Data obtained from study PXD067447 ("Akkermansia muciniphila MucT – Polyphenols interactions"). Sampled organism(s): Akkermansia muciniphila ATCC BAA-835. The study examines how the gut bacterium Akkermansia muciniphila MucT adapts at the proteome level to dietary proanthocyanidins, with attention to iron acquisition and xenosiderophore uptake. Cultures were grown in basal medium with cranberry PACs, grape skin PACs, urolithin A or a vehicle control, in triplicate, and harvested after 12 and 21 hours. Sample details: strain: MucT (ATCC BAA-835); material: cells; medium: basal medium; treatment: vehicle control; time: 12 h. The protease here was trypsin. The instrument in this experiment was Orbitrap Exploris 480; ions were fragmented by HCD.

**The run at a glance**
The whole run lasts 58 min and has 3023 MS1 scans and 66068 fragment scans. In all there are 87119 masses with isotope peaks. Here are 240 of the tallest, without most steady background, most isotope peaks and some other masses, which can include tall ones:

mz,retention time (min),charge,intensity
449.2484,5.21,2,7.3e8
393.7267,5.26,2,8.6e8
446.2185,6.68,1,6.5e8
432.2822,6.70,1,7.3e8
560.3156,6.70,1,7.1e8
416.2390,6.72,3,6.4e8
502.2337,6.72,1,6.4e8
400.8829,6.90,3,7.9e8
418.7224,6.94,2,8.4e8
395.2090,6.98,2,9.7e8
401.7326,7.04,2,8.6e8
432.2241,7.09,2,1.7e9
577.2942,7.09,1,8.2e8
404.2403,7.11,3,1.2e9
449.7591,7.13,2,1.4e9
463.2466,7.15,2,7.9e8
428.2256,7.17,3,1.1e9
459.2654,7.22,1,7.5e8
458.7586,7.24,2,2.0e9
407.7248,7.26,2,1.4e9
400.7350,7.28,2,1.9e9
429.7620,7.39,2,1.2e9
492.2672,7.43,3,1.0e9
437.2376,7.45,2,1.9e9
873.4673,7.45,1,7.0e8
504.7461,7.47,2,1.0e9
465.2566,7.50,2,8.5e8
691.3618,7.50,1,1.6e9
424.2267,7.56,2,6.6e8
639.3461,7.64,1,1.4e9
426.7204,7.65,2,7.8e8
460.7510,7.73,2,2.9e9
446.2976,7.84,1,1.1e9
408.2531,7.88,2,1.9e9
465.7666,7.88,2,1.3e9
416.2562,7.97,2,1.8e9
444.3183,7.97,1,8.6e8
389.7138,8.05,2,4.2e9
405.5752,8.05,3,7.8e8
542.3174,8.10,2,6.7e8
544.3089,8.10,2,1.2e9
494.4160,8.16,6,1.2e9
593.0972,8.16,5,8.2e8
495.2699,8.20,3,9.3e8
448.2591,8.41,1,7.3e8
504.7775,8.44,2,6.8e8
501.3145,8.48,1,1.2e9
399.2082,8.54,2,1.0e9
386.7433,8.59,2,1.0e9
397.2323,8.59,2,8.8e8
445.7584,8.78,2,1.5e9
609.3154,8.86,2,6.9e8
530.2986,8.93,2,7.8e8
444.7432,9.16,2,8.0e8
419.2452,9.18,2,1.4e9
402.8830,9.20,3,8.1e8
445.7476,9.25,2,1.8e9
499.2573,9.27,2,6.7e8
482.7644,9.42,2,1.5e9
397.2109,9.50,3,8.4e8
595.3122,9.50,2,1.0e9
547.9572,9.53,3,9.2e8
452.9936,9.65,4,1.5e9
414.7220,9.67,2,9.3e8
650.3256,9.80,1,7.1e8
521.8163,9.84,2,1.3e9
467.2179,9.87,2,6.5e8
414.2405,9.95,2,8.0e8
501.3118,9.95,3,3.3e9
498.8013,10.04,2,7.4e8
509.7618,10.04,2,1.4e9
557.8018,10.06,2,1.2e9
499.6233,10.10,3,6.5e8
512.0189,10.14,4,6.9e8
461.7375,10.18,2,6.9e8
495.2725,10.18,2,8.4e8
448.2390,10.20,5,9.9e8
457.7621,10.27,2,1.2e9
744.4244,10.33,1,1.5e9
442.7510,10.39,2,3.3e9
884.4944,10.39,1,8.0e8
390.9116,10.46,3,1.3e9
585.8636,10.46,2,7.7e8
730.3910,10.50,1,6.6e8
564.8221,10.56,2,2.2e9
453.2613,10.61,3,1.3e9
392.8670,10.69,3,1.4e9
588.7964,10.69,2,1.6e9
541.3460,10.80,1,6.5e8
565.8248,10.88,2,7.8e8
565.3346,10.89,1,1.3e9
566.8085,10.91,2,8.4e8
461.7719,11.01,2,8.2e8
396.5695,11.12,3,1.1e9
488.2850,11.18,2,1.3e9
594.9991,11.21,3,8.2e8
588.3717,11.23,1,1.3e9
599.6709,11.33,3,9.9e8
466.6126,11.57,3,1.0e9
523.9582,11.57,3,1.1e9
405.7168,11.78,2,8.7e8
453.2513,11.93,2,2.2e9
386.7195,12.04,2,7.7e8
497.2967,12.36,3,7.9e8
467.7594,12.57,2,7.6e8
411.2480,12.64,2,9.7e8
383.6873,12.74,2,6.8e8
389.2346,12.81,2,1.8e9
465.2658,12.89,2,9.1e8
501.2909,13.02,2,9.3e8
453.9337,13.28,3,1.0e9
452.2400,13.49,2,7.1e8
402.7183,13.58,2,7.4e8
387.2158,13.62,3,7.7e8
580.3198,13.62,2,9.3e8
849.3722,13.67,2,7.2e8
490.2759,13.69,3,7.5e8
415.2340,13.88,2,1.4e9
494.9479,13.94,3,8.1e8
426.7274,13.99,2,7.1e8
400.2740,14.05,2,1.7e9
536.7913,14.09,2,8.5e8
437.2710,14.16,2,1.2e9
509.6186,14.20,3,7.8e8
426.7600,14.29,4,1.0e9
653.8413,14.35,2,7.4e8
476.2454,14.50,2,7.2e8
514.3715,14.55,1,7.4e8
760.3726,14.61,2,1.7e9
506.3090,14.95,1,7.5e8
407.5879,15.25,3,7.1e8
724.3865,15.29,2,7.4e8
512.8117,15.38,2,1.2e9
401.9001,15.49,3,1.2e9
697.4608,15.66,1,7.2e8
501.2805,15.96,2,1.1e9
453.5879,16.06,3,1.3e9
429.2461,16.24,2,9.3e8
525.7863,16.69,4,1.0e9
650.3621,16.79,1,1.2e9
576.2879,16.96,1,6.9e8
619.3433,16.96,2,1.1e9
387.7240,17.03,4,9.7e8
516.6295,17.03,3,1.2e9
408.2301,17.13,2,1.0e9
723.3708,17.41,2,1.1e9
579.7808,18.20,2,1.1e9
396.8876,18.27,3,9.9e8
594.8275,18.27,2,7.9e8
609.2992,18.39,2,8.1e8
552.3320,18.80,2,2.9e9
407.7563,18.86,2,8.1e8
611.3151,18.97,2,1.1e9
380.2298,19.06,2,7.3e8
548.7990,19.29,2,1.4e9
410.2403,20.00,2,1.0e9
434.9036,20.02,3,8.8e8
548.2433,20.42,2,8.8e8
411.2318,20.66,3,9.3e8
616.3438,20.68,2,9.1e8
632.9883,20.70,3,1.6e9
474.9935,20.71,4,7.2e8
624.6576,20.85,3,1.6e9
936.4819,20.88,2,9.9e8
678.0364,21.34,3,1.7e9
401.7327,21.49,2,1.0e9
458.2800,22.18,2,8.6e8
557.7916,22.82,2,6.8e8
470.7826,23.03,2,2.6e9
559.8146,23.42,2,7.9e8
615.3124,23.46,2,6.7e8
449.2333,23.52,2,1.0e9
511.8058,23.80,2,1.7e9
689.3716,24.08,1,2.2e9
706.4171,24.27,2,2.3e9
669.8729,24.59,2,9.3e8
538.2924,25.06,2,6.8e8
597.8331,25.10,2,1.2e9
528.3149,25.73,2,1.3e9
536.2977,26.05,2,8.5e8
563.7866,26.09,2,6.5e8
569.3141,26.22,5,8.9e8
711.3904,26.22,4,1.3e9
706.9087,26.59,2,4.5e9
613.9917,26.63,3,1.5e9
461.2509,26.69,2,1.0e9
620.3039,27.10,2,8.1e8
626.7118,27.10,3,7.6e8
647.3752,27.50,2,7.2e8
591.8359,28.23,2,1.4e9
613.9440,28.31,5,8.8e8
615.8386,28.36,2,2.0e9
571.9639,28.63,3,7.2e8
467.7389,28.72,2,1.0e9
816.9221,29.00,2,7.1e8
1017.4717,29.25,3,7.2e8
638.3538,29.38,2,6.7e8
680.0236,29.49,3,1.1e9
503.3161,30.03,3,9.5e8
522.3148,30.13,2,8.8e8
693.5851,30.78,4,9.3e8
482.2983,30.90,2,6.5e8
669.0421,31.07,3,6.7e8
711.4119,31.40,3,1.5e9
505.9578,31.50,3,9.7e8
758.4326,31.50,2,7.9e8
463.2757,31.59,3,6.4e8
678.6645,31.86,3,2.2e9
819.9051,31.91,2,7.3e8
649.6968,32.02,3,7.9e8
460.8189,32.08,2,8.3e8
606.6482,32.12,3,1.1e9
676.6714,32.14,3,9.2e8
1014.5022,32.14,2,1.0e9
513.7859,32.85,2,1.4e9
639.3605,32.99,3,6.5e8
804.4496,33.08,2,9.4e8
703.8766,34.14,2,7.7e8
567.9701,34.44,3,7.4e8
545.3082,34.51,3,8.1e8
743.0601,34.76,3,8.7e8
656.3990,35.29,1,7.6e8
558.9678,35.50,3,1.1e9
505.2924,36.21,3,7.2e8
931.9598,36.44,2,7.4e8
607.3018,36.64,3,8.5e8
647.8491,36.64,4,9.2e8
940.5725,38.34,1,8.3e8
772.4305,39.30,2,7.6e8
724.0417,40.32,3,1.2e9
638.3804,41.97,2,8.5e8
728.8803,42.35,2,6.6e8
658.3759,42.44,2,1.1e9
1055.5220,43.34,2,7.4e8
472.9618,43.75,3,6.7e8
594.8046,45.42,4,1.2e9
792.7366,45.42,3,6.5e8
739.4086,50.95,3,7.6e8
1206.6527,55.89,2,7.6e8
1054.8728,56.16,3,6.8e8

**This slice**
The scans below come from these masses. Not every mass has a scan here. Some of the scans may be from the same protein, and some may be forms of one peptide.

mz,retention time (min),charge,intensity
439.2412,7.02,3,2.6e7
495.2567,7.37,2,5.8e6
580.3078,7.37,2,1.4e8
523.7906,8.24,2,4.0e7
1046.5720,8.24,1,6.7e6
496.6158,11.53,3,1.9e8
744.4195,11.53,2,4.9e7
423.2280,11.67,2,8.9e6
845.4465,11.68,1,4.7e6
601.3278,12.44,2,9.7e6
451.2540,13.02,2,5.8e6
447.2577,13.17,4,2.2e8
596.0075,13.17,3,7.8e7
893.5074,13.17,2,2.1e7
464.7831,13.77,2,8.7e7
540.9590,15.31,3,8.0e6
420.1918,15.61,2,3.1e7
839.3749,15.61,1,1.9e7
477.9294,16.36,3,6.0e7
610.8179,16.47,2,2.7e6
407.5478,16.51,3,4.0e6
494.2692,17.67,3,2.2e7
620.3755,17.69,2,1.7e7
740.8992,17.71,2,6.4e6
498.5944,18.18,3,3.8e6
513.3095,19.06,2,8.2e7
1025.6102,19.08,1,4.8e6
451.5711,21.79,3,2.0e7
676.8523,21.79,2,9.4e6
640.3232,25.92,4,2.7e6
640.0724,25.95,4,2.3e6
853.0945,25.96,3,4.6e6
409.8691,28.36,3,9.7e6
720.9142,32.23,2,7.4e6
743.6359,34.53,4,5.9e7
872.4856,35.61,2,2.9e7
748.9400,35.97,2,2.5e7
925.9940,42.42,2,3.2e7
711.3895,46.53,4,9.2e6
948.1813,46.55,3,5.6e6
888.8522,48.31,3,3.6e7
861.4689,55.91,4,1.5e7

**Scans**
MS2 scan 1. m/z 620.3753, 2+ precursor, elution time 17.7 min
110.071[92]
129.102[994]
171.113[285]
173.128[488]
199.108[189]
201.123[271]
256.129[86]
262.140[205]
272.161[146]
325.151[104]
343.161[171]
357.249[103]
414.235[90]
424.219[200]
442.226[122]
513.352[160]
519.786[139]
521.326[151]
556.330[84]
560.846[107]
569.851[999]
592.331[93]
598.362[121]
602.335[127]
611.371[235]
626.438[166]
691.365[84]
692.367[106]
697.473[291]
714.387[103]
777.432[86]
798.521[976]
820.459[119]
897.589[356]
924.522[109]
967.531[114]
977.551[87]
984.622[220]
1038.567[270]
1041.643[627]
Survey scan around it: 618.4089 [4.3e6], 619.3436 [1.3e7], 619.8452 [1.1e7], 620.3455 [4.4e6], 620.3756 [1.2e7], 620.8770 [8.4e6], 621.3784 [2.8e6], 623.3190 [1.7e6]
Putative peptide: TPGSVTAIRPLK - very strong, 99%
Source protein: Cell shape-determining protein MreB (mreB, B2UP08)
Ions assigned: y1-18 at 129.102; a2 at 171.113; internal VT-28 at 173.128; b2 at 199.108; internal VT at 201.123; b3 at 256.129; internal VTA at 272.161; b4-18 at 325.151; b4 at 343.161; y3 at 357.249; a5 at 414.235; b5-18 at 424.219; b5 at 442.226; y4 at 513.352; y10^2+ at 521.326; y11-18^2+ at 560.846; y11^2+ at 569.851; prec-18^2+ at 611.371; y5 at 626.438; y6 at 697.473; y7 at 798.521; y8 at 897.589; y9 at 984.622; y10 at 1041.643

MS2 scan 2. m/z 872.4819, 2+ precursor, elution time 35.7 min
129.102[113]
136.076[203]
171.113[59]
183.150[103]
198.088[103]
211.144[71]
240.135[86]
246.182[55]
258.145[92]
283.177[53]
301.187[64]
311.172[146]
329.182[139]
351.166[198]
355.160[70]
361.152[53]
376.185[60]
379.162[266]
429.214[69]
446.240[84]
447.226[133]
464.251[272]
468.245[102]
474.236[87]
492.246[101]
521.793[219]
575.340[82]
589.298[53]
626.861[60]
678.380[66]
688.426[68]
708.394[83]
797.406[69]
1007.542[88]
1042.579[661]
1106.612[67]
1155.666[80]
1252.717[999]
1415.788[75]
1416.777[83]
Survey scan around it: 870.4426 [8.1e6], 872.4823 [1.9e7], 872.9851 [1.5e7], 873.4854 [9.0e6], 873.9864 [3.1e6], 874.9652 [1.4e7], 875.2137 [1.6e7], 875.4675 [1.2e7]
Putative peptide: IGSAYPLPQELSIEVK - very strong, 99%
Source protein: Cell shape-determining protein MreB (mreB, B2UP08)
Ions assigned: y1-18 at 129.102; Imm-Y at 136.076; b2 at 171.113; internal PL-28 at 183.150; internal PL at 211.144; b3-18 at 240.135; y2 at 246.182; b3 at 258.145; a4 at 301.187; b4-18 at 311.172; b4 at 329.182; internal PQE at 355.160; internal GSAY at 379.162; a5 at 464.251; internal LPQE at 468.245; b5-18 at 474.236; b5 at 492.246; y9^2+ at 521.793; y5 at 575.340; b6 at 589.298; y11^2+ at 626.861; internal PLPQEL at 678.380; y6 at 688.426; y12^2+ at 708.394; y9 at 1042.579; y10 at 1155.666; y11 at 1252.717; y12 at 1415.788

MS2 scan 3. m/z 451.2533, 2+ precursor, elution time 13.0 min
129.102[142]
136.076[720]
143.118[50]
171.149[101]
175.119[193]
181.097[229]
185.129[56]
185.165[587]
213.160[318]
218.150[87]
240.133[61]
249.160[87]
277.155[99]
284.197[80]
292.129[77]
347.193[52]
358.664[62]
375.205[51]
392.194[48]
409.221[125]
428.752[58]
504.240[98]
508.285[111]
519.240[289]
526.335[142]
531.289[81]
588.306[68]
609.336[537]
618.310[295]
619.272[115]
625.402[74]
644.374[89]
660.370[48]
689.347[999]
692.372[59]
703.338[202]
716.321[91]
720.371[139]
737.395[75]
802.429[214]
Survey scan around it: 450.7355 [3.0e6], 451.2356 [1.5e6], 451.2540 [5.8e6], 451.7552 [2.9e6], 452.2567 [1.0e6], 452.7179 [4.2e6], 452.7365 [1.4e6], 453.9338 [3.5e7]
Putative peptide: VLAVGDEAK - very strong, 99%
Source protein: Cell shape-determining protein MreB (mreB, B2UP08)
Ions assigned: y1-18 at 129.102; internal LA at 185.129; a2 at 185.165; b2 at 213.160; y2 at 218.150; b3 at 284.197; y3 at 347.193; y5 at 519.240; y6 at 618.310; y7 at 689.347; y8 at 802.429

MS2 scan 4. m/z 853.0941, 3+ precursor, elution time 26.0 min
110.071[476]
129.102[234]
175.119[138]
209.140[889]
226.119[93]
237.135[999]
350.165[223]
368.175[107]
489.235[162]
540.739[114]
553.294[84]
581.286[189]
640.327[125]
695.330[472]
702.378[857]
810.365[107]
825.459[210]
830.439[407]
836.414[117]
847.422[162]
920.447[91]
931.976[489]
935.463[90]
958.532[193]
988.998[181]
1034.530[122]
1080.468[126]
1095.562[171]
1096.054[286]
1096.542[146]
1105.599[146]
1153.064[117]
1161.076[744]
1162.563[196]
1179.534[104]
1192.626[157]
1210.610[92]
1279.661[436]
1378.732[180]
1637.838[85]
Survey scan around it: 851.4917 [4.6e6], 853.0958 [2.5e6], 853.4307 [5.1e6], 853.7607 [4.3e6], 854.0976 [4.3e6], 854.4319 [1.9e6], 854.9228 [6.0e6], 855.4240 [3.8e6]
Putative peptide: HVMGGVNPQGCVVSSFKQPSTLER - very strong, 99%
Source protein: Polyphosphate kinase-2-related domain-containing protein (CXT95_07785, A0AAX0WJC6)
Ions assigned: Imm-H at 110.071; y1 at 175.119; a2 at 209.140; internal PQ at 226.119; b2 at 237.135; b3-18 at 350.165; b3 at 368.175; b10^2+ at 489.235; b11^2+ at 540.739; a6 at 553.294; b6 at 581.286; y11^2+ at 640.327; b7 at 695.330; y6 at 702.378; y7 at 830.439; prec-17^3+ at 847.422; b9 at 920.447; y17^2+ at 931.976; y8 at 958.532; y18^2+ at 988.998; b11 at 1080.468; y21^2+ at 1095.562; y21^2+ M+1 at 1096.054; y9 at 1105.599; y22^2+ at 1161.076; b12 at 1179.534; y10 at 1192.626; y23^2+ at 1210.610; y11 at 1279.661; y12 at 1378.732; y15 at 1637.838

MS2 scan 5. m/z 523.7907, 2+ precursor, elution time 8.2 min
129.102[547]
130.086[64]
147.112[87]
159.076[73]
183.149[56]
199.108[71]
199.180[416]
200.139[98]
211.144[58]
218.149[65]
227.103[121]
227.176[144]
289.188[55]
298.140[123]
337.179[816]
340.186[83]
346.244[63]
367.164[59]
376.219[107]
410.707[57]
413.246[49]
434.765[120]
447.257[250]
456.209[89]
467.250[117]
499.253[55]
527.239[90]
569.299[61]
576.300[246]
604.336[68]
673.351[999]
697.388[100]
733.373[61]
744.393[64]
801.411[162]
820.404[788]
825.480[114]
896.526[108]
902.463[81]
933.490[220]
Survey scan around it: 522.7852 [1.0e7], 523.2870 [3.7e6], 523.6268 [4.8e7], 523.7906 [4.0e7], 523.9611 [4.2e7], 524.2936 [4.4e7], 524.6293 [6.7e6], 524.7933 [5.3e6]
Putative peptide: ILSEEEKAK - very strong, 99%
Source protein: Methionine--tRNA ligase (Amuc_2103, B2UPN4)
Ions assigned: y1-18 at 129.102; y1-17 at 130.086; y1 at 147.112; a2 at 199.180; y2-18 at 200.139; y2 at 218.149; b2 at 227.176; y3 at 346.244; y7^2+ at 410.707; y8^2+ at 467.250; y5 at 604.336; y6 at 733.373; y7 at 820.404; y8 at 933.490

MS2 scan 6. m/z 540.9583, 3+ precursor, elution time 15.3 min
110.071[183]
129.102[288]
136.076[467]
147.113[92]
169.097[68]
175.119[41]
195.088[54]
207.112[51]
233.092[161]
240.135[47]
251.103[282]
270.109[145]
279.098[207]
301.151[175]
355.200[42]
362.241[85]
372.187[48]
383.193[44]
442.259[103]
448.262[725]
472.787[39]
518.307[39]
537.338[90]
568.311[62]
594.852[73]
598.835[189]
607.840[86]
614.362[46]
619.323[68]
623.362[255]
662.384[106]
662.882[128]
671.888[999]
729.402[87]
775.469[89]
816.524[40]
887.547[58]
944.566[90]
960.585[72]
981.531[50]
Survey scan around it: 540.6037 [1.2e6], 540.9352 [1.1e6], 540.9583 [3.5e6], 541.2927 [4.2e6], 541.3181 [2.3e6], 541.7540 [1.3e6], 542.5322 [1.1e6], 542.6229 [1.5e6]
Putative peptide: YDPGDLGKLGKDSKK - very strong, 99%
Source protein: Polyphosphate kinase-2-related domain-containing protein (CXT95_07785, A0AAX0WJC6)
Ions assigned: y1-18 at 129.102; Imm-Y at 136.076; y1 at 147.113; a2 at 251.103; internal DPG at 270.109; b2 at 279.098; internal GKD at 301.151; y3 at 362.241; internal PGDL at 383.193; y13^3+ at 448.262; y10^2+ at 537.338; internal PGDLGK at 568.311; y11^2+ at 594.852; y12-18^2+ at 614.362; y12^2+ at 623.362; y6 at 662.384; y13-18^2+ at 662.882; y13^2+ at 671.888; y14^2+ at 729.402; y7 at 775.469; y9 at 960.585

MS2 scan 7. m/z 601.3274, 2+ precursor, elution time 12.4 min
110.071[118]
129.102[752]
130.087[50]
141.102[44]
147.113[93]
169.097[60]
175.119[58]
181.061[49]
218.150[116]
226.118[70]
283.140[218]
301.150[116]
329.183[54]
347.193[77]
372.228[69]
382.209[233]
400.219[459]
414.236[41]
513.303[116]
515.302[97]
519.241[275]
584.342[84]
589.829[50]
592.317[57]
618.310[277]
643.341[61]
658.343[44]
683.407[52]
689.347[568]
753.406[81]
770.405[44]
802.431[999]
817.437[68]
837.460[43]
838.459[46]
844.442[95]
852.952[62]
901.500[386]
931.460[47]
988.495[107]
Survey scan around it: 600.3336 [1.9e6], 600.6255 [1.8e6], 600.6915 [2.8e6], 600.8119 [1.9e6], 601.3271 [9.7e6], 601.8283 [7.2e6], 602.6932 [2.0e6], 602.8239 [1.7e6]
Compared with scan 3, the neutral mass is about 300.15 Da heavier. Shared peaks include scan 3's y2, y3, y5, y6, y7 and y8. Shifted by that mass: that scan's b2 to 513.303 (b5 here), b3 to 584.342 (b6 here).
Putative peptide: GDKVLAVGDEAK - very strong, 99%
Source protein: Cell shape-determining protein MreB (mreB, B2UP08)
Ions assigned: y1-18 at 129.102; y1-17 at 130.087; y1 at 147.113; y2 at 218.150; b3-18 at 283.140; b3 at 301.150; y3-18 at 329.183; y3 at 347.193; b4-18 at 382.209; b4 at 400.219; b5 at 513.303; y10^2+ at 515.302; y5 at 519.241; b6 at 584.342; prec-18^2+ at 592.317; y6 at 618.310; b7 at 683.407; y7 at 689.347; y8 at 802.431; y9 at 901.500

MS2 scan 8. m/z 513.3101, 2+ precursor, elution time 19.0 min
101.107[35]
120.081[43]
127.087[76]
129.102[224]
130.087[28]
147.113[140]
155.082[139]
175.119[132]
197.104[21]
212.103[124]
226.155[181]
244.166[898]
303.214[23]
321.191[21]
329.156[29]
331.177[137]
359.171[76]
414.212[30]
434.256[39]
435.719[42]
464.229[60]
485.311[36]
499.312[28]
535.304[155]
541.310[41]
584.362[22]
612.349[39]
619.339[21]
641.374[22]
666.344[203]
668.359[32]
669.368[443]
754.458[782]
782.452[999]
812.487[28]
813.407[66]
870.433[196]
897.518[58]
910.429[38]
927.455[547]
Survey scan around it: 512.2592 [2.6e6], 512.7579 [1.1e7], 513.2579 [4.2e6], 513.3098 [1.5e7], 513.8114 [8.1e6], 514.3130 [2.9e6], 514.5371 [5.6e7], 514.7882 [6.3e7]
Putative peptide: GRDLVAGLPK - very strong, 99%
Source protein: Cell shape-determining protein MreB (mreB, B2UP08)
Ions assigned: Imm-K at 101.107; y1-18 at 129.102; y1-17 at 130.087; y1 at 147.113; b2-17 at 197.104; y2-18 at 226.155; y2 at 244.166; b3 at 329.156; y5 at 485.311; b5 at 541.310; b6 at 612.349; a7 at 641.374; b7 at 669.368; a8 at 754.458; b8 at 782.452; y8 at 812.487

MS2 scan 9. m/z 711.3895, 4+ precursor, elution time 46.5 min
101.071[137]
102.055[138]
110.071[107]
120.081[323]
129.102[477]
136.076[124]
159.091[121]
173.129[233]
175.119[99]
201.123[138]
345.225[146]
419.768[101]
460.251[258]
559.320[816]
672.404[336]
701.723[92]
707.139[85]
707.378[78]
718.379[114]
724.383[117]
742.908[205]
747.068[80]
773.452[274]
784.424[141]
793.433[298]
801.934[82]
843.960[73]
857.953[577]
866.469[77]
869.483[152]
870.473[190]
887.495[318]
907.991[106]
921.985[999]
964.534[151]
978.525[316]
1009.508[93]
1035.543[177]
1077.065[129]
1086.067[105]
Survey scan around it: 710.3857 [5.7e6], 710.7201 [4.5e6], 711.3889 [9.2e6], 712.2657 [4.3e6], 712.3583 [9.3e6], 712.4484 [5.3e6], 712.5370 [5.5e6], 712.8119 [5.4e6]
Putative peptide: TVTIRSEEVREALTEQLNTIVDAVR - very strong, 99%
Source protein: Cell shape-determining protein MreB (mreB, B2UP08)
Ions assigned: Imm-Q at 101.071; Imm-E at 102.055; a2 at 173.129; y1 at 175.119; b2 at 201.123; y3 at 345.225; y4 at 460.251; y5 at 559.320; y6 at 672.404; b19^3+ at 724.383; b13^2+ at 742.908; y7 at 773.452; b14-18^2+ at 784.424; b14^2+ at 793.433; b15^2+ at 857.953; y8-18 at 869.483; y8-17 at 870.473; y8 at 887.495; b16^2+ at 921.985; b17^2+ at 978.525; b18^2+ at 1035.543; b19-18^2+ at 1077.065; b19^2+ at 1086.067

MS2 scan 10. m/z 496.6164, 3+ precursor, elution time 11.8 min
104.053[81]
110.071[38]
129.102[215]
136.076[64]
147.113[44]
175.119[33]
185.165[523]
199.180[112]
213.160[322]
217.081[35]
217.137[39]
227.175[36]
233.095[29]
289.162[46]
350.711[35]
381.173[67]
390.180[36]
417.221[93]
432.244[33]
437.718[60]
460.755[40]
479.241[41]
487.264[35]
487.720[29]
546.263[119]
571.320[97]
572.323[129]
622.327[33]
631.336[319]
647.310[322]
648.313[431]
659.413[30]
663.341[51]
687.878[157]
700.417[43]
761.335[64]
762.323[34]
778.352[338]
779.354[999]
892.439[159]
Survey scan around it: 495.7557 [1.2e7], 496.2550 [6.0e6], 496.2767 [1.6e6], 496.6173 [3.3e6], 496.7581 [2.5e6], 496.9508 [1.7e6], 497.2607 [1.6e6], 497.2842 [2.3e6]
Compared with scan 5, the neutral mass is about 441.26 Da heavier. Recurring here: that scan's b2 and y1. Shifted by that mass, divided by the ion's charge: scan 5's y2 to 659.413 (y6 here), y7^2+ to 631.336 (y11^2+ here), y8^2+ to 687.878 (y12^2+ here).
Putative peptide: ILSEEEKAKLAEK - strong, 90%
Source protein: Methionine--tRNA ligase (Amuc_2103, B2UPN4)
Ions assigned: y1-18 at 129.102; y1 at 147.113; a2 at 199.180; b2 at 227.175; y11-18^2+ at 622.327; y11^2+ at 631.336; y6 at 659.413; y12^2+ at 687.878
Probably co-isolated: VLMTEQGGR [z=2] - y1 at 175.119; b2 at 213.160; y3 at 289.162; y4 at 417.221; y5 at 546.263; y6 at 647.310; y7 at 778.352

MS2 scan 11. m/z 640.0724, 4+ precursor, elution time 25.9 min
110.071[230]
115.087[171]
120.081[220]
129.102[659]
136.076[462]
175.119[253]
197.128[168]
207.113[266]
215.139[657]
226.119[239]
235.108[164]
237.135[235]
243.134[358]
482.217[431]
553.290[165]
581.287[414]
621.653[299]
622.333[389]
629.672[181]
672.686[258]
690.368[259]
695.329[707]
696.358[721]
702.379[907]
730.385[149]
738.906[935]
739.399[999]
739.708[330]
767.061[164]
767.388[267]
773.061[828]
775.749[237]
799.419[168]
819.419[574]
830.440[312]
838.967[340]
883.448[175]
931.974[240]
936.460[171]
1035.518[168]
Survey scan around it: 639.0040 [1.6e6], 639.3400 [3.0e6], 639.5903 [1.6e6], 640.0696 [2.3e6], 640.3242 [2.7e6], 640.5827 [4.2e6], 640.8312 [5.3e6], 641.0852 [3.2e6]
Same neutral mass as scan 4, in a different charge state and at about the same time. Shared peaks include scan 4's b2, b6, b7, y1, y6, y7 and y17^2+.
Putative peptide: HVMGGVNPQGCVVSSFKQPSTLER - strong, 90%
Source protein: Polyphosphate kinase-2-related domain-containing protein (CXT95_07785, A0AAX0WJC6)
Ions assigned: Imm-H at 110.071; Imm-F at 120.081; y1 at 175.119; internal TL-18 at 197.128; internal SF-28 at 207.113; internal TL at 215.139; internal PQ at 226.119; internal SF at 235.108; b2 at 237.135; internal LE at 243.134; b5 at 482.217; a6 at 553.290; b6 at 581.287; y17^3+ at 621.653; b7 at 695.329; y6 at 702.379; y13^2+ at 739.399; y15^2+ at 819.419; y7 at 830.440; y16^2+ at 883.448; y17^2+ at 931.974

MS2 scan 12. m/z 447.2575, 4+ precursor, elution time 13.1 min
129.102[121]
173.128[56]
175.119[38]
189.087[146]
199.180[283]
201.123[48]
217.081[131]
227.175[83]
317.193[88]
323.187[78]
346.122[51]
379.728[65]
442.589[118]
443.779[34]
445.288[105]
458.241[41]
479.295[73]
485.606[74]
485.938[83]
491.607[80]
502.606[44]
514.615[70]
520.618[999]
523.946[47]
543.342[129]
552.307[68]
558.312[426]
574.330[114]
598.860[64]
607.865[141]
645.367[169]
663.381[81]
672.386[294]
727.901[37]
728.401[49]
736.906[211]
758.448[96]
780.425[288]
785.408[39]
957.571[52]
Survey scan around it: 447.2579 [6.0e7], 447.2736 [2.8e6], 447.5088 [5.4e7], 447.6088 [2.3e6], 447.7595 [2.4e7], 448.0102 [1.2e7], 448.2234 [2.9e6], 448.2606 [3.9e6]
Relative to scan 10, this peptide measures about 298.17 Da heavier. Recurring here: that scan's b2. Moved by the same mass, divided by the ion's charge: that scan's y1 to 445.288 (y4 here), y11^2+ to 780.425 (y14^2+ here).
Putative peptide: ILSEEEKAKLAEKAAR - very strong, 99%
Source protein: Methionine--tRNA ligase (Amuc_2103, B2UPN4)
Ions assigned: internal LS-28 at 173.128; y1 at 175.119; internal SE-28 at 189.087; a2 at 199.180; internal LS at 201.123; internal SE at 217.081; b2 at 227.175; y3 at 317.193; y6^2+ at 323.187; internal SEE at 346.122; y7^2+ at 379.728; y8^2+ at 443.779; y4 at 445.288; y9^2+ at 479.295; y13^3+ at 491.607; y14^3+ at 520.618; y10^2+ at 543.342; y15^3+ at 558.312; y5 at 574.330; y11-18^2+ at 598.860; y11^2+ at 607.865; y6 at 645.367; y12-18^2+ at 663.381; y12^2+ at 672.386; y13-18^2+ at 727.901; y13-18^2+ M+1 at 728.401; y13^2+ at 736.906; y7 at 758.448; y14^2+ at 780.425

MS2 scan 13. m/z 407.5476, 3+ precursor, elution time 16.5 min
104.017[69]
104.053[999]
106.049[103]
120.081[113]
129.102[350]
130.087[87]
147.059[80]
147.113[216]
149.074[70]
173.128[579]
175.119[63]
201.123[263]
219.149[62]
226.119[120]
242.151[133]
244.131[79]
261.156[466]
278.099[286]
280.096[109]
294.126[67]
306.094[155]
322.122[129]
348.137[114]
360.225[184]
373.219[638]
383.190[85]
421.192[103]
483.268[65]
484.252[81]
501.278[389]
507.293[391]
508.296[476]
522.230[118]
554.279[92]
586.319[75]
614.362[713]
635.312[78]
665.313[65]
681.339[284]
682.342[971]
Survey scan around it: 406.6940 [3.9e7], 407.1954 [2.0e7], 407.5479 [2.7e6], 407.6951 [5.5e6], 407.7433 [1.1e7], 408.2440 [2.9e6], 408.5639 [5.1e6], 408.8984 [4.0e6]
Putative peptide: LSRYDPGDLGK - strong, 90%
Source protein: Polyphosphate kinase-2-related domain-containing protein (CXT95_07785, A0AAX0WJC6)
Ions assigned: y1-18 at 129.102; y1-17 at 130.087; y1 at 147.113; a2 at 173.128; b2 at 201.123; y10^2+ at 554.279; y6 at 586.319; b5 at 635.312

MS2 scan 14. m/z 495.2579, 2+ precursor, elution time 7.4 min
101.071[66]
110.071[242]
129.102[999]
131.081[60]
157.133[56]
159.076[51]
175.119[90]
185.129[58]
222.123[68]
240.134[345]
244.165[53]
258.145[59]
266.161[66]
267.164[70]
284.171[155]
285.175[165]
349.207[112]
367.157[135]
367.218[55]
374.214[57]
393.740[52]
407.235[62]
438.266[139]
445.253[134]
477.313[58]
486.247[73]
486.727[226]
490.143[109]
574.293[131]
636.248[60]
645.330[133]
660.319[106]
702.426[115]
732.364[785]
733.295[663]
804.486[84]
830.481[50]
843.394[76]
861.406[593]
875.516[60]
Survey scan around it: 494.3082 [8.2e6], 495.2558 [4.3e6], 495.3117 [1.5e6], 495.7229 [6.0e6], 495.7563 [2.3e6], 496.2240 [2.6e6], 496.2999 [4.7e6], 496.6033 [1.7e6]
Putative peptide: KESAEAAGAR - very strong, 99%
Source protein: Cell shape-determining protein MreB (mreB, B2UP08)
Ions assigned: y1 at 175.119; b2-18 at 240.134; b2 at 258.145; y4 at 374.214; y5 at 445.253; prec-18^2+ at 486.247; y6 at 574.293; y7 at 645.330; y8 at 732.364; y9-18 at 843.394; y9 at 861.406

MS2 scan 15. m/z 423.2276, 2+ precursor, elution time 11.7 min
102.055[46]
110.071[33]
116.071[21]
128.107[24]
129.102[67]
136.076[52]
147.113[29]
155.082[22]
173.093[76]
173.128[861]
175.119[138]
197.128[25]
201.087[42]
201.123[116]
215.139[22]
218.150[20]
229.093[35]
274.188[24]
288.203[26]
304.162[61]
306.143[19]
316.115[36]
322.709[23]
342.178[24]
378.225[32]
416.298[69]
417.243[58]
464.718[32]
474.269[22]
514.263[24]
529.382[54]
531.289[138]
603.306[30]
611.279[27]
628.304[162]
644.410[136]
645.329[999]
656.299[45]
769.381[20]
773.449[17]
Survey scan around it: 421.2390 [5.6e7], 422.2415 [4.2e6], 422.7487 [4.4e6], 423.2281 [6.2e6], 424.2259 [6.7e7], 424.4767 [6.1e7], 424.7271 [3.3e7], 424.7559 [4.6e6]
Putative peptide: SINNLER - very strong, 99%
Source protein: Polyphosphate kinase-2-related domain-containing protein (CXT95_07785, A0AAX0WJC6)
Ions assigned: Imm-E at 102.055; a2 at 173.128; y1 at 175.119; b2 at 201.123; internal NN at 229.093; y2 at 304.162; internal INN at 342.178; y3 at 417.243; y4-17 at 514.263; y4 at 531.289; y5-17 at 628.304; y5 at 645.329

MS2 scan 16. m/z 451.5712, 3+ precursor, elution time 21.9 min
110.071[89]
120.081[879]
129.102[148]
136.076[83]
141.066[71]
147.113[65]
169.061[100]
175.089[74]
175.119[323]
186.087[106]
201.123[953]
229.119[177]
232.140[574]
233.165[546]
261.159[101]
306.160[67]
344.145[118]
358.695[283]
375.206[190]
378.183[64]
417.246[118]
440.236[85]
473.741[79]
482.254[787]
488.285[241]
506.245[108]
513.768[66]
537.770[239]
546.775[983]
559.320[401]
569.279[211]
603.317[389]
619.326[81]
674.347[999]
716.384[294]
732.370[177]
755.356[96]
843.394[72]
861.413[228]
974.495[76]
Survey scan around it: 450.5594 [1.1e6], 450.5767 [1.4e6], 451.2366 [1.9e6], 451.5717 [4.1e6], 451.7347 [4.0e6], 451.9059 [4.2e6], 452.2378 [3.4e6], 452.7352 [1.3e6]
Putative peptide: FIEPYRVTDGR - very strong, 99%
Source protein: Polyphosphate kinase-2-related domain-containing protein (CXT95_07785, A0AAX0WJC6)
Ions assigned: Imm-F at 120.081; Imm-Y at 136.076; y1 at 175.119; internal VT at 201.123; y2 at 232.140; a2 at 233.165; b2 at 261.159; y8-17^2+ at 473.741; y8^2+ at 482.254; y9-18^2+ at 537.770; y9^2+ at 546.775; y10^2+ at 603.317; internal PYRVTD at 732.370
Probably co-isolated: ANPLMPMK [z=2] - y1 at 147.113; b2 at 186.087; y3 at 375.206; y4 at 506.245; y6 at 716.384; b7 at 755.356

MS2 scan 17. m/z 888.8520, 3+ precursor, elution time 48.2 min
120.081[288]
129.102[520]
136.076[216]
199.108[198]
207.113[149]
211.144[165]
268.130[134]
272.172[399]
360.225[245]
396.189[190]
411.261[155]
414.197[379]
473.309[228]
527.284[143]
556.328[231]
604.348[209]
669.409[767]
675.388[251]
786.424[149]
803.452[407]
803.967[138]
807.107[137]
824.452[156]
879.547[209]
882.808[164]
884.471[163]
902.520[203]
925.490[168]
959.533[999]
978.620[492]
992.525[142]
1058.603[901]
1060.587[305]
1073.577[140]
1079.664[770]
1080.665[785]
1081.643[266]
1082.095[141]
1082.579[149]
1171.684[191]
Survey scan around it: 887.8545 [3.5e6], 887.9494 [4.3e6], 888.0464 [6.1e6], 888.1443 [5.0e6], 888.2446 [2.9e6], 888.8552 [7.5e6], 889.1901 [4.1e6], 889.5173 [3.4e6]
Putative peptide: not identified
Several fragments fit a peptide of similar m/z: KALGWIPLVTPTSQIVGVQAMLNVK [z=3] - y3 at 360.225; y4 at 473.309; b5 at 556.328; y5 at 604.348; b6 at 669.409; y6 at 675.388; b8 at 879.547; y9 at 959.533; b9 at 978.620; y10 at 1058.603; b10 at 1079.664; y11 at 1171.684

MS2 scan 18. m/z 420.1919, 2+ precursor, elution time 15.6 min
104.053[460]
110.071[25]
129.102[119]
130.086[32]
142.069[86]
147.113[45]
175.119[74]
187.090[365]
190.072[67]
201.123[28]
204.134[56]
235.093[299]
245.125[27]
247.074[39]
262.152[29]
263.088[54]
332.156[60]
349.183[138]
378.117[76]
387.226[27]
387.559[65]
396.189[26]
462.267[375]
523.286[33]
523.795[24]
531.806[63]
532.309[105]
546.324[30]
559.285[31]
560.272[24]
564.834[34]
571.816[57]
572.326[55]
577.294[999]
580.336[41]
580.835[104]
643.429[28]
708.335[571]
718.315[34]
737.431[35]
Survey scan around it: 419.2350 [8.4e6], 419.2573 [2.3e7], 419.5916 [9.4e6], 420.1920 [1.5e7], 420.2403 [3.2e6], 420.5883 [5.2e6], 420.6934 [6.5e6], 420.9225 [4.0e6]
Putative peptide: MMDISSR - very strong, 99%
Source protein: Polyphosphate kinase-2-related domain-containing protein (CXT95_07785, A0AAX0WJC6)
Ions assigned: Imm-M at 104.053; y1 at 175.119; internal IS at 201.123; a2 at 235.093; y2-17 at 245.125; internal MD at 247.074; y2 at 262.152; b2 at 263.088; y3-17 at 332.156; y3 at 349.183; b3 at 378.117; y4 at 462.267; y5-18 at 559.285; y5-17 at 560.272; y5 at 577.294; y6 at 708.335

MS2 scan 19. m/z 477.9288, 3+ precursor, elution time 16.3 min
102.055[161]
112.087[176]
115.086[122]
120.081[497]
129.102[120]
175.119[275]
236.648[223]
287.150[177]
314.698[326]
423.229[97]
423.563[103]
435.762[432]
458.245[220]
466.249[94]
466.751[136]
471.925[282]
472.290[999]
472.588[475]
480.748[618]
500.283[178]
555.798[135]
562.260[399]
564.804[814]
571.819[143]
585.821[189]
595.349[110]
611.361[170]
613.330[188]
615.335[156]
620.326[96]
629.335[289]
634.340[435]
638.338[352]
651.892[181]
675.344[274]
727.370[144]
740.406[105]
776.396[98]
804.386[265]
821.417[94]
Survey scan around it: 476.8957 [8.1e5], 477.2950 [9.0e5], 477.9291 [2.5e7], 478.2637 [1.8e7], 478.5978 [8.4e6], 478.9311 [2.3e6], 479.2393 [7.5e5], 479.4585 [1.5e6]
Putative peptide: FREELERPLSR - very strong, 99%
Source protein: Polyphosphate kinase-2-related domain-containing protein (CXT95_07785, A0AAX0WJC6)
Ions assigned: Imm-E at 102.055; Imm-R-17 at 112.087; Imm-F at 120.081; y1 at 175.119; y4^2+ at 236.648; b2-17 at 287.150; y5^2+ at 314.698; y7^2+ at 435.762; prec-18^3+ at 471.925; y4 at 472.290; b7^2+ at 480.748; y8^2+ at 500.283; y9-18^2+ at 555.798; b4 at 562.260; y9^2+ at 564.804; b9^2+ at 585.821; y5-17 at 611.361; b10-18^2+ at 620.326; b10^2+ at 629.335; y10-17^2+ at 634.340; b5 at 675.344; y6-17 at 740.406; a6 at 776.396; b6 at 804.386

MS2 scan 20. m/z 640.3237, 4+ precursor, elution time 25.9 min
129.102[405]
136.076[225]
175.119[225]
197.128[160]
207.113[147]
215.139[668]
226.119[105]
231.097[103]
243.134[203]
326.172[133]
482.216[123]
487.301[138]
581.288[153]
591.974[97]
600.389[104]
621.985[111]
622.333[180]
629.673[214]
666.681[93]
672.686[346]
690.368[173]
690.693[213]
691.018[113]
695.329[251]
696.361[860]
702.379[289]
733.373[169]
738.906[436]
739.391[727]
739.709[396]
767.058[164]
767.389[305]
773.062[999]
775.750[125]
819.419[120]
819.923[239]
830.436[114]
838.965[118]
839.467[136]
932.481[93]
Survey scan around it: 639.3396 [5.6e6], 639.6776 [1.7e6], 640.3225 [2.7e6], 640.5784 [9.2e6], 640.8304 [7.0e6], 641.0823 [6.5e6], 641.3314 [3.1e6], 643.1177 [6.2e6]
Putative peptide: HVMGGVNPQGCVVSSFKQPSTLER picked at isotope +1 - strong, 90%
Source protein: Polyphosphate kinase-2-related domain-containing protein (CXT95_07785, A0AAX0WJC6)
Ions assigned: y1 at 175.119; b5 at 482.216; b6 at 581.288; b7 at 695.329; y6 at 702.379; y15^2+ at 819.419; y15^2+ M+1 at 819.923; y7 at 830.436

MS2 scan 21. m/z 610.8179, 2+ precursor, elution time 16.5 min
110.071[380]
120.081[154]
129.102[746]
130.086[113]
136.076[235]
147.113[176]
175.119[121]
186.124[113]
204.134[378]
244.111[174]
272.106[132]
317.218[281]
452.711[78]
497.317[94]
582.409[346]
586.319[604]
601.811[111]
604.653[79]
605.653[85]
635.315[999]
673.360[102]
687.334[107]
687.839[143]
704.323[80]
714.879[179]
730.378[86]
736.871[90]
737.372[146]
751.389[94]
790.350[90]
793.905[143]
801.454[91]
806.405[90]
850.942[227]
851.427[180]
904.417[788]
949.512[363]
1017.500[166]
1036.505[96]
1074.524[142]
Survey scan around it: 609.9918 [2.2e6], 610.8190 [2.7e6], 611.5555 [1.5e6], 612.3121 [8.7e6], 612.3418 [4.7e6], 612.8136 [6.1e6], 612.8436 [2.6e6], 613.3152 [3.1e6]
The same neutral mass as scan 13, in a different charge state and at about the same time. Recurring here: scan 13's b5, y1 and y6.
Putative peptide: LSRYDPGDLGK - strong, 90%
Source protein: Polyphosphate kinase-2-related domain-containing protein (CXT95_07785, A0AAX0WJC6)
Ions assigned: y1-18 at 129.102; y1-17 at 130.086; Imm-Y at 136.076; y1 at 147.113; y2-18 at 186.124; y2 at 204.134; y3 at 317.218; b8^2+ at 452.711; y6 at 586.319; prec-18^2+ at 601.811; b5 at 635.315; b8 at 904.417; b9 at 1017.500; b10 at 1074.524

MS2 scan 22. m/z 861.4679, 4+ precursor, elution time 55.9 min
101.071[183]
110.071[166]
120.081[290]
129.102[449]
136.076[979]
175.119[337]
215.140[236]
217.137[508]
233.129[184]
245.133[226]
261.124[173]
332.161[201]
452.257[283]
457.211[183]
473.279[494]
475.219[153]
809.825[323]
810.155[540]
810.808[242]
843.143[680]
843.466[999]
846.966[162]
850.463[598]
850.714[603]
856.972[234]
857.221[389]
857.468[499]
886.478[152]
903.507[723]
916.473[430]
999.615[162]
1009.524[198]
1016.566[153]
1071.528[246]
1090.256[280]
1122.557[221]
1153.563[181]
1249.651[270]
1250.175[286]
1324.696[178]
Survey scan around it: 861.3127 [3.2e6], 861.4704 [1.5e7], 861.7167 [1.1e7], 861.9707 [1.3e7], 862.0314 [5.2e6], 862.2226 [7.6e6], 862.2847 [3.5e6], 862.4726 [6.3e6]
Putative peptide: TVTIRSEEVREALTEQLNTIVDAVRTTLER - weak, 60%
Source protein: Cell shape-determining protein MreB (mreB, B2UP08), if the peptide is right
Ions assigned: Imm-Q at 101.071; y1 at 175.119; y8^2+ at 473.279; y22^3+ at 843.143; prec-18^4+ at 856.972; prec-17^4+ at 857.221; y7-17 at 857.468; b8 at 916.473; b27^3+ at 1009.524; b29^3+ at 1090.256; b22^2+ at 1249.651

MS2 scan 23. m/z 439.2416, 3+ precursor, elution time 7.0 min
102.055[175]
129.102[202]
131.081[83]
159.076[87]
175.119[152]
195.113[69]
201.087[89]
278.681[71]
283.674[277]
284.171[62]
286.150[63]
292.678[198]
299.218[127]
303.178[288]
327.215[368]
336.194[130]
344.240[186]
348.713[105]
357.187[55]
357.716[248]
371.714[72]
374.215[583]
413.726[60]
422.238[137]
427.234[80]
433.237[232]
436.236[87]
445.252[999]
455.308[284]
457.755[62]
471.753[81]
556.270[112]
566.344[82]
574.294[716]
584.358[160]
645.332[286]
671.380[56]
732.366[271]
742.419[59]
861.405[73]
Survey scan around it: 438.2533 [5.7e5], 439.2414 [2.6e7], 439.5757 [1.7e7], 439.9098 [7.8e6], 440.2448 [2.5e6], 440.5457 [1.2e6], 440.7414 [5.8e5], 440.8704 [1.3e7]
Against scan 14, this peptide measures about 326.20 Da heavier. Recurring here: that scan's y1, y4, y5, y6, y7, y8 and y9. Shifted by that mass: that scan's b2 to 584.358 (b5 here).
Putative peptide: RAVKESAEAAGAR - very strong, 99%
Source protein: Cell shape-determining protein MreB (mreB, B2UP08)
Ions assigned: Imm-E at 102.055; internal SA-28 at 131.081; internal SA at 159.076; y1 at 175.119; internal AE at 201.087; b5-18^2+ at 283.674; y3-17 at 286.150; b5^2+ at 292.678; a3 at 299.218; y3 at 303.178; b3 at 327.215; b6^2+ at 336.194; y4-17 at 357.187; b7^2+ at 371.714; y4 at 374.215; b8-18^2+ at 427.234; prec-18^3+ at 433.237; b8^2+ at 436.236; y5 at 445.252; b4 at 455.308; b9^2+ at 471.753; b5-18 at 566.344; y6 at 574.294; b5 at 584.358; y7 at 645.332; b6 at 671.380; y8 at 732.366; b7 at 742.419; y9 at 861.405

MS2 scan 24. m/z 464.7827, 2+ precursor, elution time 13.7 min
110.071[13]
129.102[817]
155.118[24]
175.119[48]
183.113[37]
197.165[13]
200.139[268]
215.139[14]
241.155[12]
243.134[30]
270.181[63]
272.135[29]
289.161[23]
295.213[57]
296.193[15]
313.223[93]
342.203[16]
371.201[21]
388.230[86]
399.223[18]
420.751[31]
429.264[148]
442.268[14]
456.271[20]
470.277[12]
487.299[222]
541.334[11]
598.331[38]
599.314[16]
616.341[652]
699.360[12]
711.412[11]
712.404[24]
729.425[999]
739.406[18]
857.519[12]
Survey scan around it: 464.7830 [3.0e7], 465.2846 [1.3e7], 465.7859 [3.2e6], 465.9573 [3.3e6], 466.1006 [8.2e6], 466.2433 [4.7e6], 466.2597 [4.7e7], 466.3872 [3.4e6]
Putative peptide: KAIEK(ac)AAR - moderate, 75%
Ions assigned: y1 at 175.119; b2-17 at 183.113; b2 at 200.139; internal IE-28 at 215.139; internal IE at 243.134; b3-18 at 295.213; b3-17 at 296.193; b3 at 313.223; b4 at 442.268; prec-17^2+ at 456.271; y4 at 487.299; y5-18 at 598.331; y5-17 at 599.314; y5 at 616.341; y6-18 at 711.412; y6-17 at 712.404; y6 at 729.425

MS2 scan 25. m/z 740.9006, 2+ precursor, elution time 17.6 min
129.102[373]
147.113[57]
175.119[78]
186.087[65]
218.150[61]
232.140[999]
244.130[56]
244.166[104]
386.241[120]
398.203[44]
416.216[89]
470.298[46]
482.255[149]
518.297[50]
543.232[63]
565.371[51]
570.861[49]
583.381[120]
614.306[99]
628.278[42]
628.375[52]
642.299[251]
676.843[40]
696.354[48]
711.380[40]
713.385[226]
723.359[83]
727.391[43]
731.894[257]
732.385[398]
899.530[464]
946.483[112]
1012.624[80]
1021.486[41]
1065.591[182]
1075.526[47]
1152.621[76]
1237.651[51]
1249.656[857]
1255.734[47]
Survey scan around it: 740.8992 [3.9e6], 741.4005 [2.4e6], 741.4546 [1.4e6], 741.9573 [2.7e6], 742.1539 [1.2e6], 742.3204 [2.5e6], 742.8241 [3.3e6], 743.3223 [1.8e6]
Against scan 16, the neutral mass is about 128.09 Da heavier. Shared peaks include that scan's y1, y2 and y8^2+.
Putative peptide: KFIEPYRVTDGR - strong, 90%
Source protein: Polyphosphate kinase-2-related domain-containing protein (CXT95_07785, A0AAX0WJC6)
Ions assigned: y1 at 175.119; y2 at 232.140; y8^2+ at 482.255; b4 at 518.297; prec-18^2+ at 731.894; prec-17^2+ at 732.385; y8-17 at 946.483; y9-17 at 1075.526; b10 at 1249.656

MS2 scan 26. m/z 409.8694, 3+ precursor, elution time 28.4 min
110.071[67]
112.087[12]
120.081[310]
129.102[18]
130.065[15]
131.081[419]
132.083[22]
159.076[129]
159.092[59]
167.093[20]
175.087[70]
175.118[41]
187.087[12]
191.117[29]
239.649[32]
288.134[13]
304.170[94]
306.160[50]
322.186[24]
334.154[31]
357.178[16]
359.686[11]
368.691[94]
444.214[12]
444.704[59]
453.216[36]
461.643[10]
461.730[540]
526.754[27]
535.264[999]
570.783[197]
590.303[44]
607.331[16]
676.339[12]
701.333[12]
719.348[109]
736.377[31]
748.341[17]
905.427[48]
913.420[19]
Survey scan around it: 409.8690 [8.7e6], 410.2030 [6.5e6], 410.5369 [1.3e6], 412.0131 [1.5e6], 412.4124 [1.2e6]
Putative peptide: SAFWEERFR - very strong, 99%
Source protein: Polyphosphate kinase-2-related domain-containing protein (CXT95_07785, A0AAX0WJC6)
Ions assigned: Imm-R-17 at 112.087; Imm-F at 120.081; a2 at 131.081; a2 M+1 at 132.083; b2 at 159.076; Imm-W at 159.092; y1 at 175.118; y3^2+ at 239.649; b3-18 at 288.134; y4^2+ at 304.170; internal FW-28 at 306.160; y2 at 322.186; internal FW at 334.154; y7^3+ at 357.178; y5-18^2+ at 359.686; y5^2+ at 368.691; b7-18^2+ at 444.704; y6-17^2+ at 453.216; y6^2+ at 461.730; y7-17^2+ at 526.754; y7^2+ at 535.264; y8^2+ at 570.783; y4-17 at 590.303; y4 at 607.331; y5-17 at 719.348; y5 at 736.377; y6-17 at 905.427

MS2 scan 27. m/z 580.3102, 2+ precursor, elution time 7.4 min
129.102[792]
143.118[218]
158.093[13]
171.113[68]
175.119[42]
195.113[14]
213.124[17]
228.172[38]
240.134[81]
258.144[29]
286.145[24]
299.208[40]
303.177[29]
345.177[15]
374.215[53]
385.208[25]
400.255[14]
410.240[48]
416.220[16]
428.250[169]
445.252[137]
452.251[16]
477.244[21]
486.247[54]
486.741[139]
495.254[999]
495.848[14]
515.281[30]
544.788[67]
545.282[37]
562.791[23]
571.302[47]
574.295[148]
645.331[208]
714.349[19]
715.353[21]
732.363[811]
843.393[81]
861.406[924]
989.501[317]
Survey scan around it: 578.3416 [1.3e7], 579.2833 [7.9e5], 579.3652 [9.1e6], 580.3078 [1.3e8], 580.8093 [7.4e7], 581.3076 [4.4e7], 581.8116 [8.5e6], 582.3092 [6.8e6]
Compared with scan 23, the neutral mass is about 156.10 Da lighter. Shared peaks include scan 23's y1, y3, y4, y5, y6, y7, y8 and y9. Moved by the same mass: scan 23's b3 to 171.113 (b2 here), b4 to 299.208 (b3 here), b5 to 428.250 (b4 here), b6 to 515.281 (b5 here).
Putative peptide: AVKESAEAAGAR - very strong, 99%
Source protein: Cell shape-determining protein MreB (mreB, B2UP08)
Ions assigned: a2 at 143.118; y1-17 at 158.093; b2 at 171.113; y1 at 175.119; internal VK at 228.172; internal KE-18 at 240.134; internal KE at 258.144; b3 at 299.208; y3 at 303.177; internal KES at 345.177; y4 at 374.215; a4 at 400.255; b4-18 at 410.240; b4 at 428.250; y5 at 445.252; y10-18^2+ at 486.247; y10-17^2+ at 486.741; y10^2+ at 495.254; b5 at 515.281; y11^2+ at 544.788; prec-18^2+ at 571.302; y6 at 574.295; y7 at 645.331; y8-18 at 714.349; y8 at 732.363; y9-18 at 843.393; y9 at 861.406; y10 at 989.501

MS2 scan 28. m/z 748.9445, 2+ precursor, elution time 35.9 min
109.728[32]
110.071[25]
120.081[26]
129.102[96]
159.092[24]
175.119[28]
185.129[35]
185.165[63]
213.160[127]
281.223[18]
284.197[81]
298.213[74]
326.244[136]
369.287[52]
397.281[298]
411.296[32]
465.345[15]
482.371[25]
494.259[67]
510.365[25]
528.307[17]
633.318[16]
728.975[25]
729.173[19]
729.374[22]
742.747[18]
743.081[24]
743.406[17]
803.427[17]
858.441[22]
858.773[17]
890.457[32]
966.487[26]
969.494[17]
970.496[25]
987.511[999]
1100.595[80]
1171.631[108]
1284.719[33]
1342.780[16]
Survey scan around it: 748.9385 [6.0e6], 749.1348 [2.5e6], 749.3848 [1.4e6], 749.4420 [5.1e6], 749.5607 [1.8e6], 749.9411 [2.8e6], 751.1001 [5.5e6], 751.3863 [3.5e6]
Putative peptide: VLIAIPSGITEVER - strong, 90%
Source protein: Cell shape-determining protein MreB (mreB, B2UP08)
Ions assigned: y1 at 175.119; internal IA at 185.129; a2 at 185.165; b2 at 213.160; internal LIA at 298.213; b3 at 326.244; a4 at 369.287; b4 at 397.281; internal LIAI at 411.296; a5 at 482.371; y9^2+ at 494.259; b5 at 510.365; y5 at 633.318; y6-17 at 729.374; y7 at 803.427; y8 at 890.457; y9-18 at 969.494; y9 at 987.511; y10 at 1100.595; y11 at 1171.631; y12 at 1284.719

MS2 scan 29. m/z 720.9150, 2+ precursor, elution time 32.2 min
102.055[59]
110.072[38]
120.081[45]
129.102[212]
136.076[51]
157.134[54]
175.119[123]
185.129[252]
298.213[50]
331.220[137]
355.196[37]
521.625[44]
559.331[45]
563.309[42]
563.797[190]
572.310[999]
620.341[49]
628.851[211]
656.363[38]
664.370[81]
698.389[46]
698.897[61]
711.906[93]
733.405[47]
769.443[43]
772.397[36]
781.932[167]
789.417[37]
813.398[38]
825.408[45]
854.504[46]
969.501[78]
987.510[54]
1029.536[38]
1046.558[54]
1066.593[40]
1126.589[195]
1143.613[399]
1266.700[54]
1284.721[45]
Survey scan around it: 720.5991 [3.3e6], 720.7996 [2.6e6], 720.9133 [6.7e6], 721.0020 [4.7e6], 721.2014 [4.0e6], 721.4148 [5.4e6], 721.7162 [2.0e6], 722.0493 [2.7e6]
Putative peptide: IAIPSGITEVERR - very strong, 99%
Source protein: Cell shape-determining protein MreB (mreB, B2UP08)
Ions assigned: Imm-E at 102.055; a2 at 157.134; y1 at 175.119; b2 at 185.129; b3 at 298.213; y2 at 331.220; internal IPSG at 355.196; y4 at 559.331; y10-18^2+ at 563.309; y10-17^2+ at 563.797; y10^2+ at 572.310; y11-17^2+ at 620.341; y11^2+ at 628.851; y12^2+ at 664.370; prec-18^2+ at 711.906; y6-17 at 772.397; y6 at 789.417; y9-17 at 1029.536; y9 at 1046.558; y10-17 at 1126.589; y10 at 1143.613; b12 at 1266.700

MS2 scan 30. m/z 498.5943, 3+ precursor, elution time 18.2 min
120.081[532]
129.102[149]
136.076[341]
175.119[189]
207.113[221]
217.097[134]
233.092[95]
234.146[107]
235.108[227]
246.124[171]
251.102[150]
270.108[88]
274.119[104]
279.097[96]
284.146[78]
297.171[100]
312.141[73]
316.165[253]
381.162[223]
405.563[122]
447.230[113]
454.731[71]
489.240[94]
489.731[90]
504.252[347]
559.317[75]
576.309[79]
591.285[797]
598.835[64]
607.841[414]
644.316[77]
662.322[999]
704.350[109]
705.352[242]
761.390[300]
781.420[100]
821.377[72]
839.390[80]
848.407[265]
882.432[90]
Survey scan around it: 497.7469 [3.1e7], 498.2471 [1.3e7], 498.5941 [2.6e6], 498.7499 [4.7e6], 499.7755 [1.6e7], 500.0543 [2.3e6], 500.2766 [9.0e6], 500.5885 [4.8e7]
Putative peptide: YDPGDLGKLGKDSK picked at isotope +1 - weak, 60%
Source protein: Polyphosphate kinase-2-related domain-containing protein (CXT95_07785, A0AAX0WJC6), if the peptide is right
Ions assigned: y1-18 at 129.102; Imm-Y at 136.076; y2 at 234.146; a2 at 251.102; b2 at 279.097; y12^3+ at 405.563; y11^2+ at 559.317; y12-18^2+ at 598.835; y12^2+ at 607.841

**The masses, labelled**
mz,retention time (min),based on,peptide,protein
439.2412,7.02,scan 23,RAVKESAEAAGAR,mreB
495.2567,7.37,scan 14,KESAEAAGAR,mreB
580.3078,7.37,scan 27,AVKESAEAAGAR,mreB
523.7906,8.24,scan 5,ILSEEEKAK,Methionine--tRNA ligase (B2UPN4)
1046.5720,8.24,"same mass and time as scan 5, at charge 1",ILSEEEKAK,Methionine--tRNA ligase (B2UPN4)
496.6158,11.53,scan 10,ILSEEEKAKLAEK,Methionine--tRNA ligase (B2UPN4)
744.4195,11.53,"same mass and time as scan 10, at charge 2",ILSEEEKAKLAEK,Methionine--tRNA ligase (B2UPN4)
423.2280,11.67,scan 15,SINNLER,Polyphosphate kinase-2-related domain-containing protein (A0AAX0WJC6)
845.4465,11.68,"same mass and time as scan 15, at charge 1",SINNLER,Polyphosphate kinase-2-related domain-containing protein (A0AAX0WJC6)
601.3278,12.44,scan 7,GDKVLAVGDEAK,mreB
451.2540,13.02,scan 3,VLAVGDEAK,mreB
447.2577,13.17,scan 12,ILSEEEKAKLAEKAAR,Methionine--tRNA ligase (B2UPN4)
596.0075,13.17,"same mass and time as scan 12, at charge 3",ILSEEEKAKLAEKAAR,Methionine--tRNA ligase (B2UPN4)
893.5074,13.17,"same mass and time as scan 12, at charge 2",ILSEEEKAKLAEKAAR,Methionine--tRNA ligase (B2UPN4)
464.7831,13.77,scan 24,KAIEK(ac)AAR (uncertain),-
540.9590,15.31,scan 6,YDPGDLGKLGKDSKK,Polyphosphate kinase-2-related domain-containing protein (A0AAX0WJC6)
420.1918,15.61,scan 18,MMDISSR,Polyphosphate kinase-2-related domain-containing protein (A0AAX0WJC6)
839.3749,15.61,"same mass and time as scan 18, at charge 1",MMDISSR,Polyphosphate kinase-2-related domain-containing protein (A0AAX0WJC6)
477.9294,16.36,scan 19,FREELERPLSR,Polyphosphate kinase-2-related domain-containing protein (A0AAX0WJC6)
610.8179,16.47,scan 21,LSRYDPGDLGK,Polyphosphate kinase-2-related domain-containing protein (A0AAX0WJC6)
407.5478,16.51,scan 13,LSRYDPGDLGK,Polyphosphate kinase-2-related domain-containing protein (A0AAX0WJC6)
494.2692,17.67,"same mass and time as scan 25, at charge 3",KFIEPYRVTDGR,Polyphosphate kinase-2-related domain-containing protein (A0AAX0WJC6)
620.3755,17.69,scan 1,TPGSVTAIRPLK,mreB
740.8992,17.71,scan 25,KFIEPYRVTDGR,Polyphosphate kinase-2-related domain-containing protein (A0AAX0WJC6)
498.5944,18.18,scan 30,YDPGDLGKLGKDSK picked at isotope +1 (uncertain),"Polyphosphate kinase-2-related domain-containing protein (A0AAX0WJC6), if the peptide is right"
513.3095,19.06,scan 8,GRDLVAGLPK,mreB
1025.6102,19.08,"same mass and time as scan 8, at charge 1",GRDLVAGLPK,mreB
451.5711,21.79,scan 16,FIEPYRVTDGR,Polyphosphate kinase-2-related domain-containing protein (A0AAX0WJC6)
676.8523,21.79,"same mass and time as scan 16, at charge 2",FIEPYRVTDGR,Polyphosphate kinase-2-related domain-containing protein (A0AAX0WJC6)
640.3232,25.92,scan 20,HVMGGVNPQGCVVSSFKQPSTLER picked at isotope +1,Polyphosphate kinase-2-related domain-containing protein (A0AAX0WJC6)
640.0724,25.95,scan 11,HVMGGVNPQGCVVSSFKQPSTLER,Polyphosphate kinase-2-related domain-containing protein (A0AAX0WJC6)
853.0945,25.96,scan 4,HVMGGVNPQGCVVSSFKQPSTLER,Polyphosphate kinase-2-related domain-containing protein (A0AAX0WJC6)
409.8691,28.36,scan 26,SAFWEERFR,Polyphosphate kinase-2-related domain-containing protein (A0AAX0WJC6)
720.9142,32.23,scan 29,IAIPSGITEVERR,mreB
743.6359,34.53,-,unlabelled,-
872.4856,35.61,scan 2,IGSAYPLPQELSIEVK,mreB
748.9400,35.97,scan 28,VLIAIPSGITEVER,mreB
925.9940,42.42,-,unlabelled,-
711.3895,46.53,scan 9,TVTIRSEEVREALTEQLNTIVDAVR,mreB
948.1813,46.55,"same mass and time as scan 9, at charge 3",TVTIRSEEVREALTEQLNTIVDAVR,mreB
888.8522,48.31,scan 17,unlabelled,-
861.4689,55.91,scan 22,TVTIRSEEVREALTEQLNTIVDAVRTTLER (uncertain),"mreB, if the peptide is right"

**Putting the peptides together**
- Scans 1, 2, 3, 7, 8, 9, 14, 23, 27, 28 and 29: 11 peptides of Cell shape-determining protein MreB (mreB, B2UP08). These scans cover residues 46-57, 63-74, 106-132 and 218-268 of its 343 residues. Scan 22 may belong here too.
- Scans 4, 6, 11, 13, 15, 16, 18, 19, 20, 21, 25 and 26: 9 peptides of Polyphosphate kinase-2-related domain-containing protein (CXT95_07785, A0AAX0WJC6). These scans cover residues 1-7, 14-25, 29-46, 92-115, 166-181 and 295-305 of its 308 residues. Scan 30 may belong here too.
- Scans 5, 10 and 12: 3 peptides of Methionine--tRNA ligase (Amuc_2103, B2UPN4). These scans cover residues 529-544 of its 550 residues.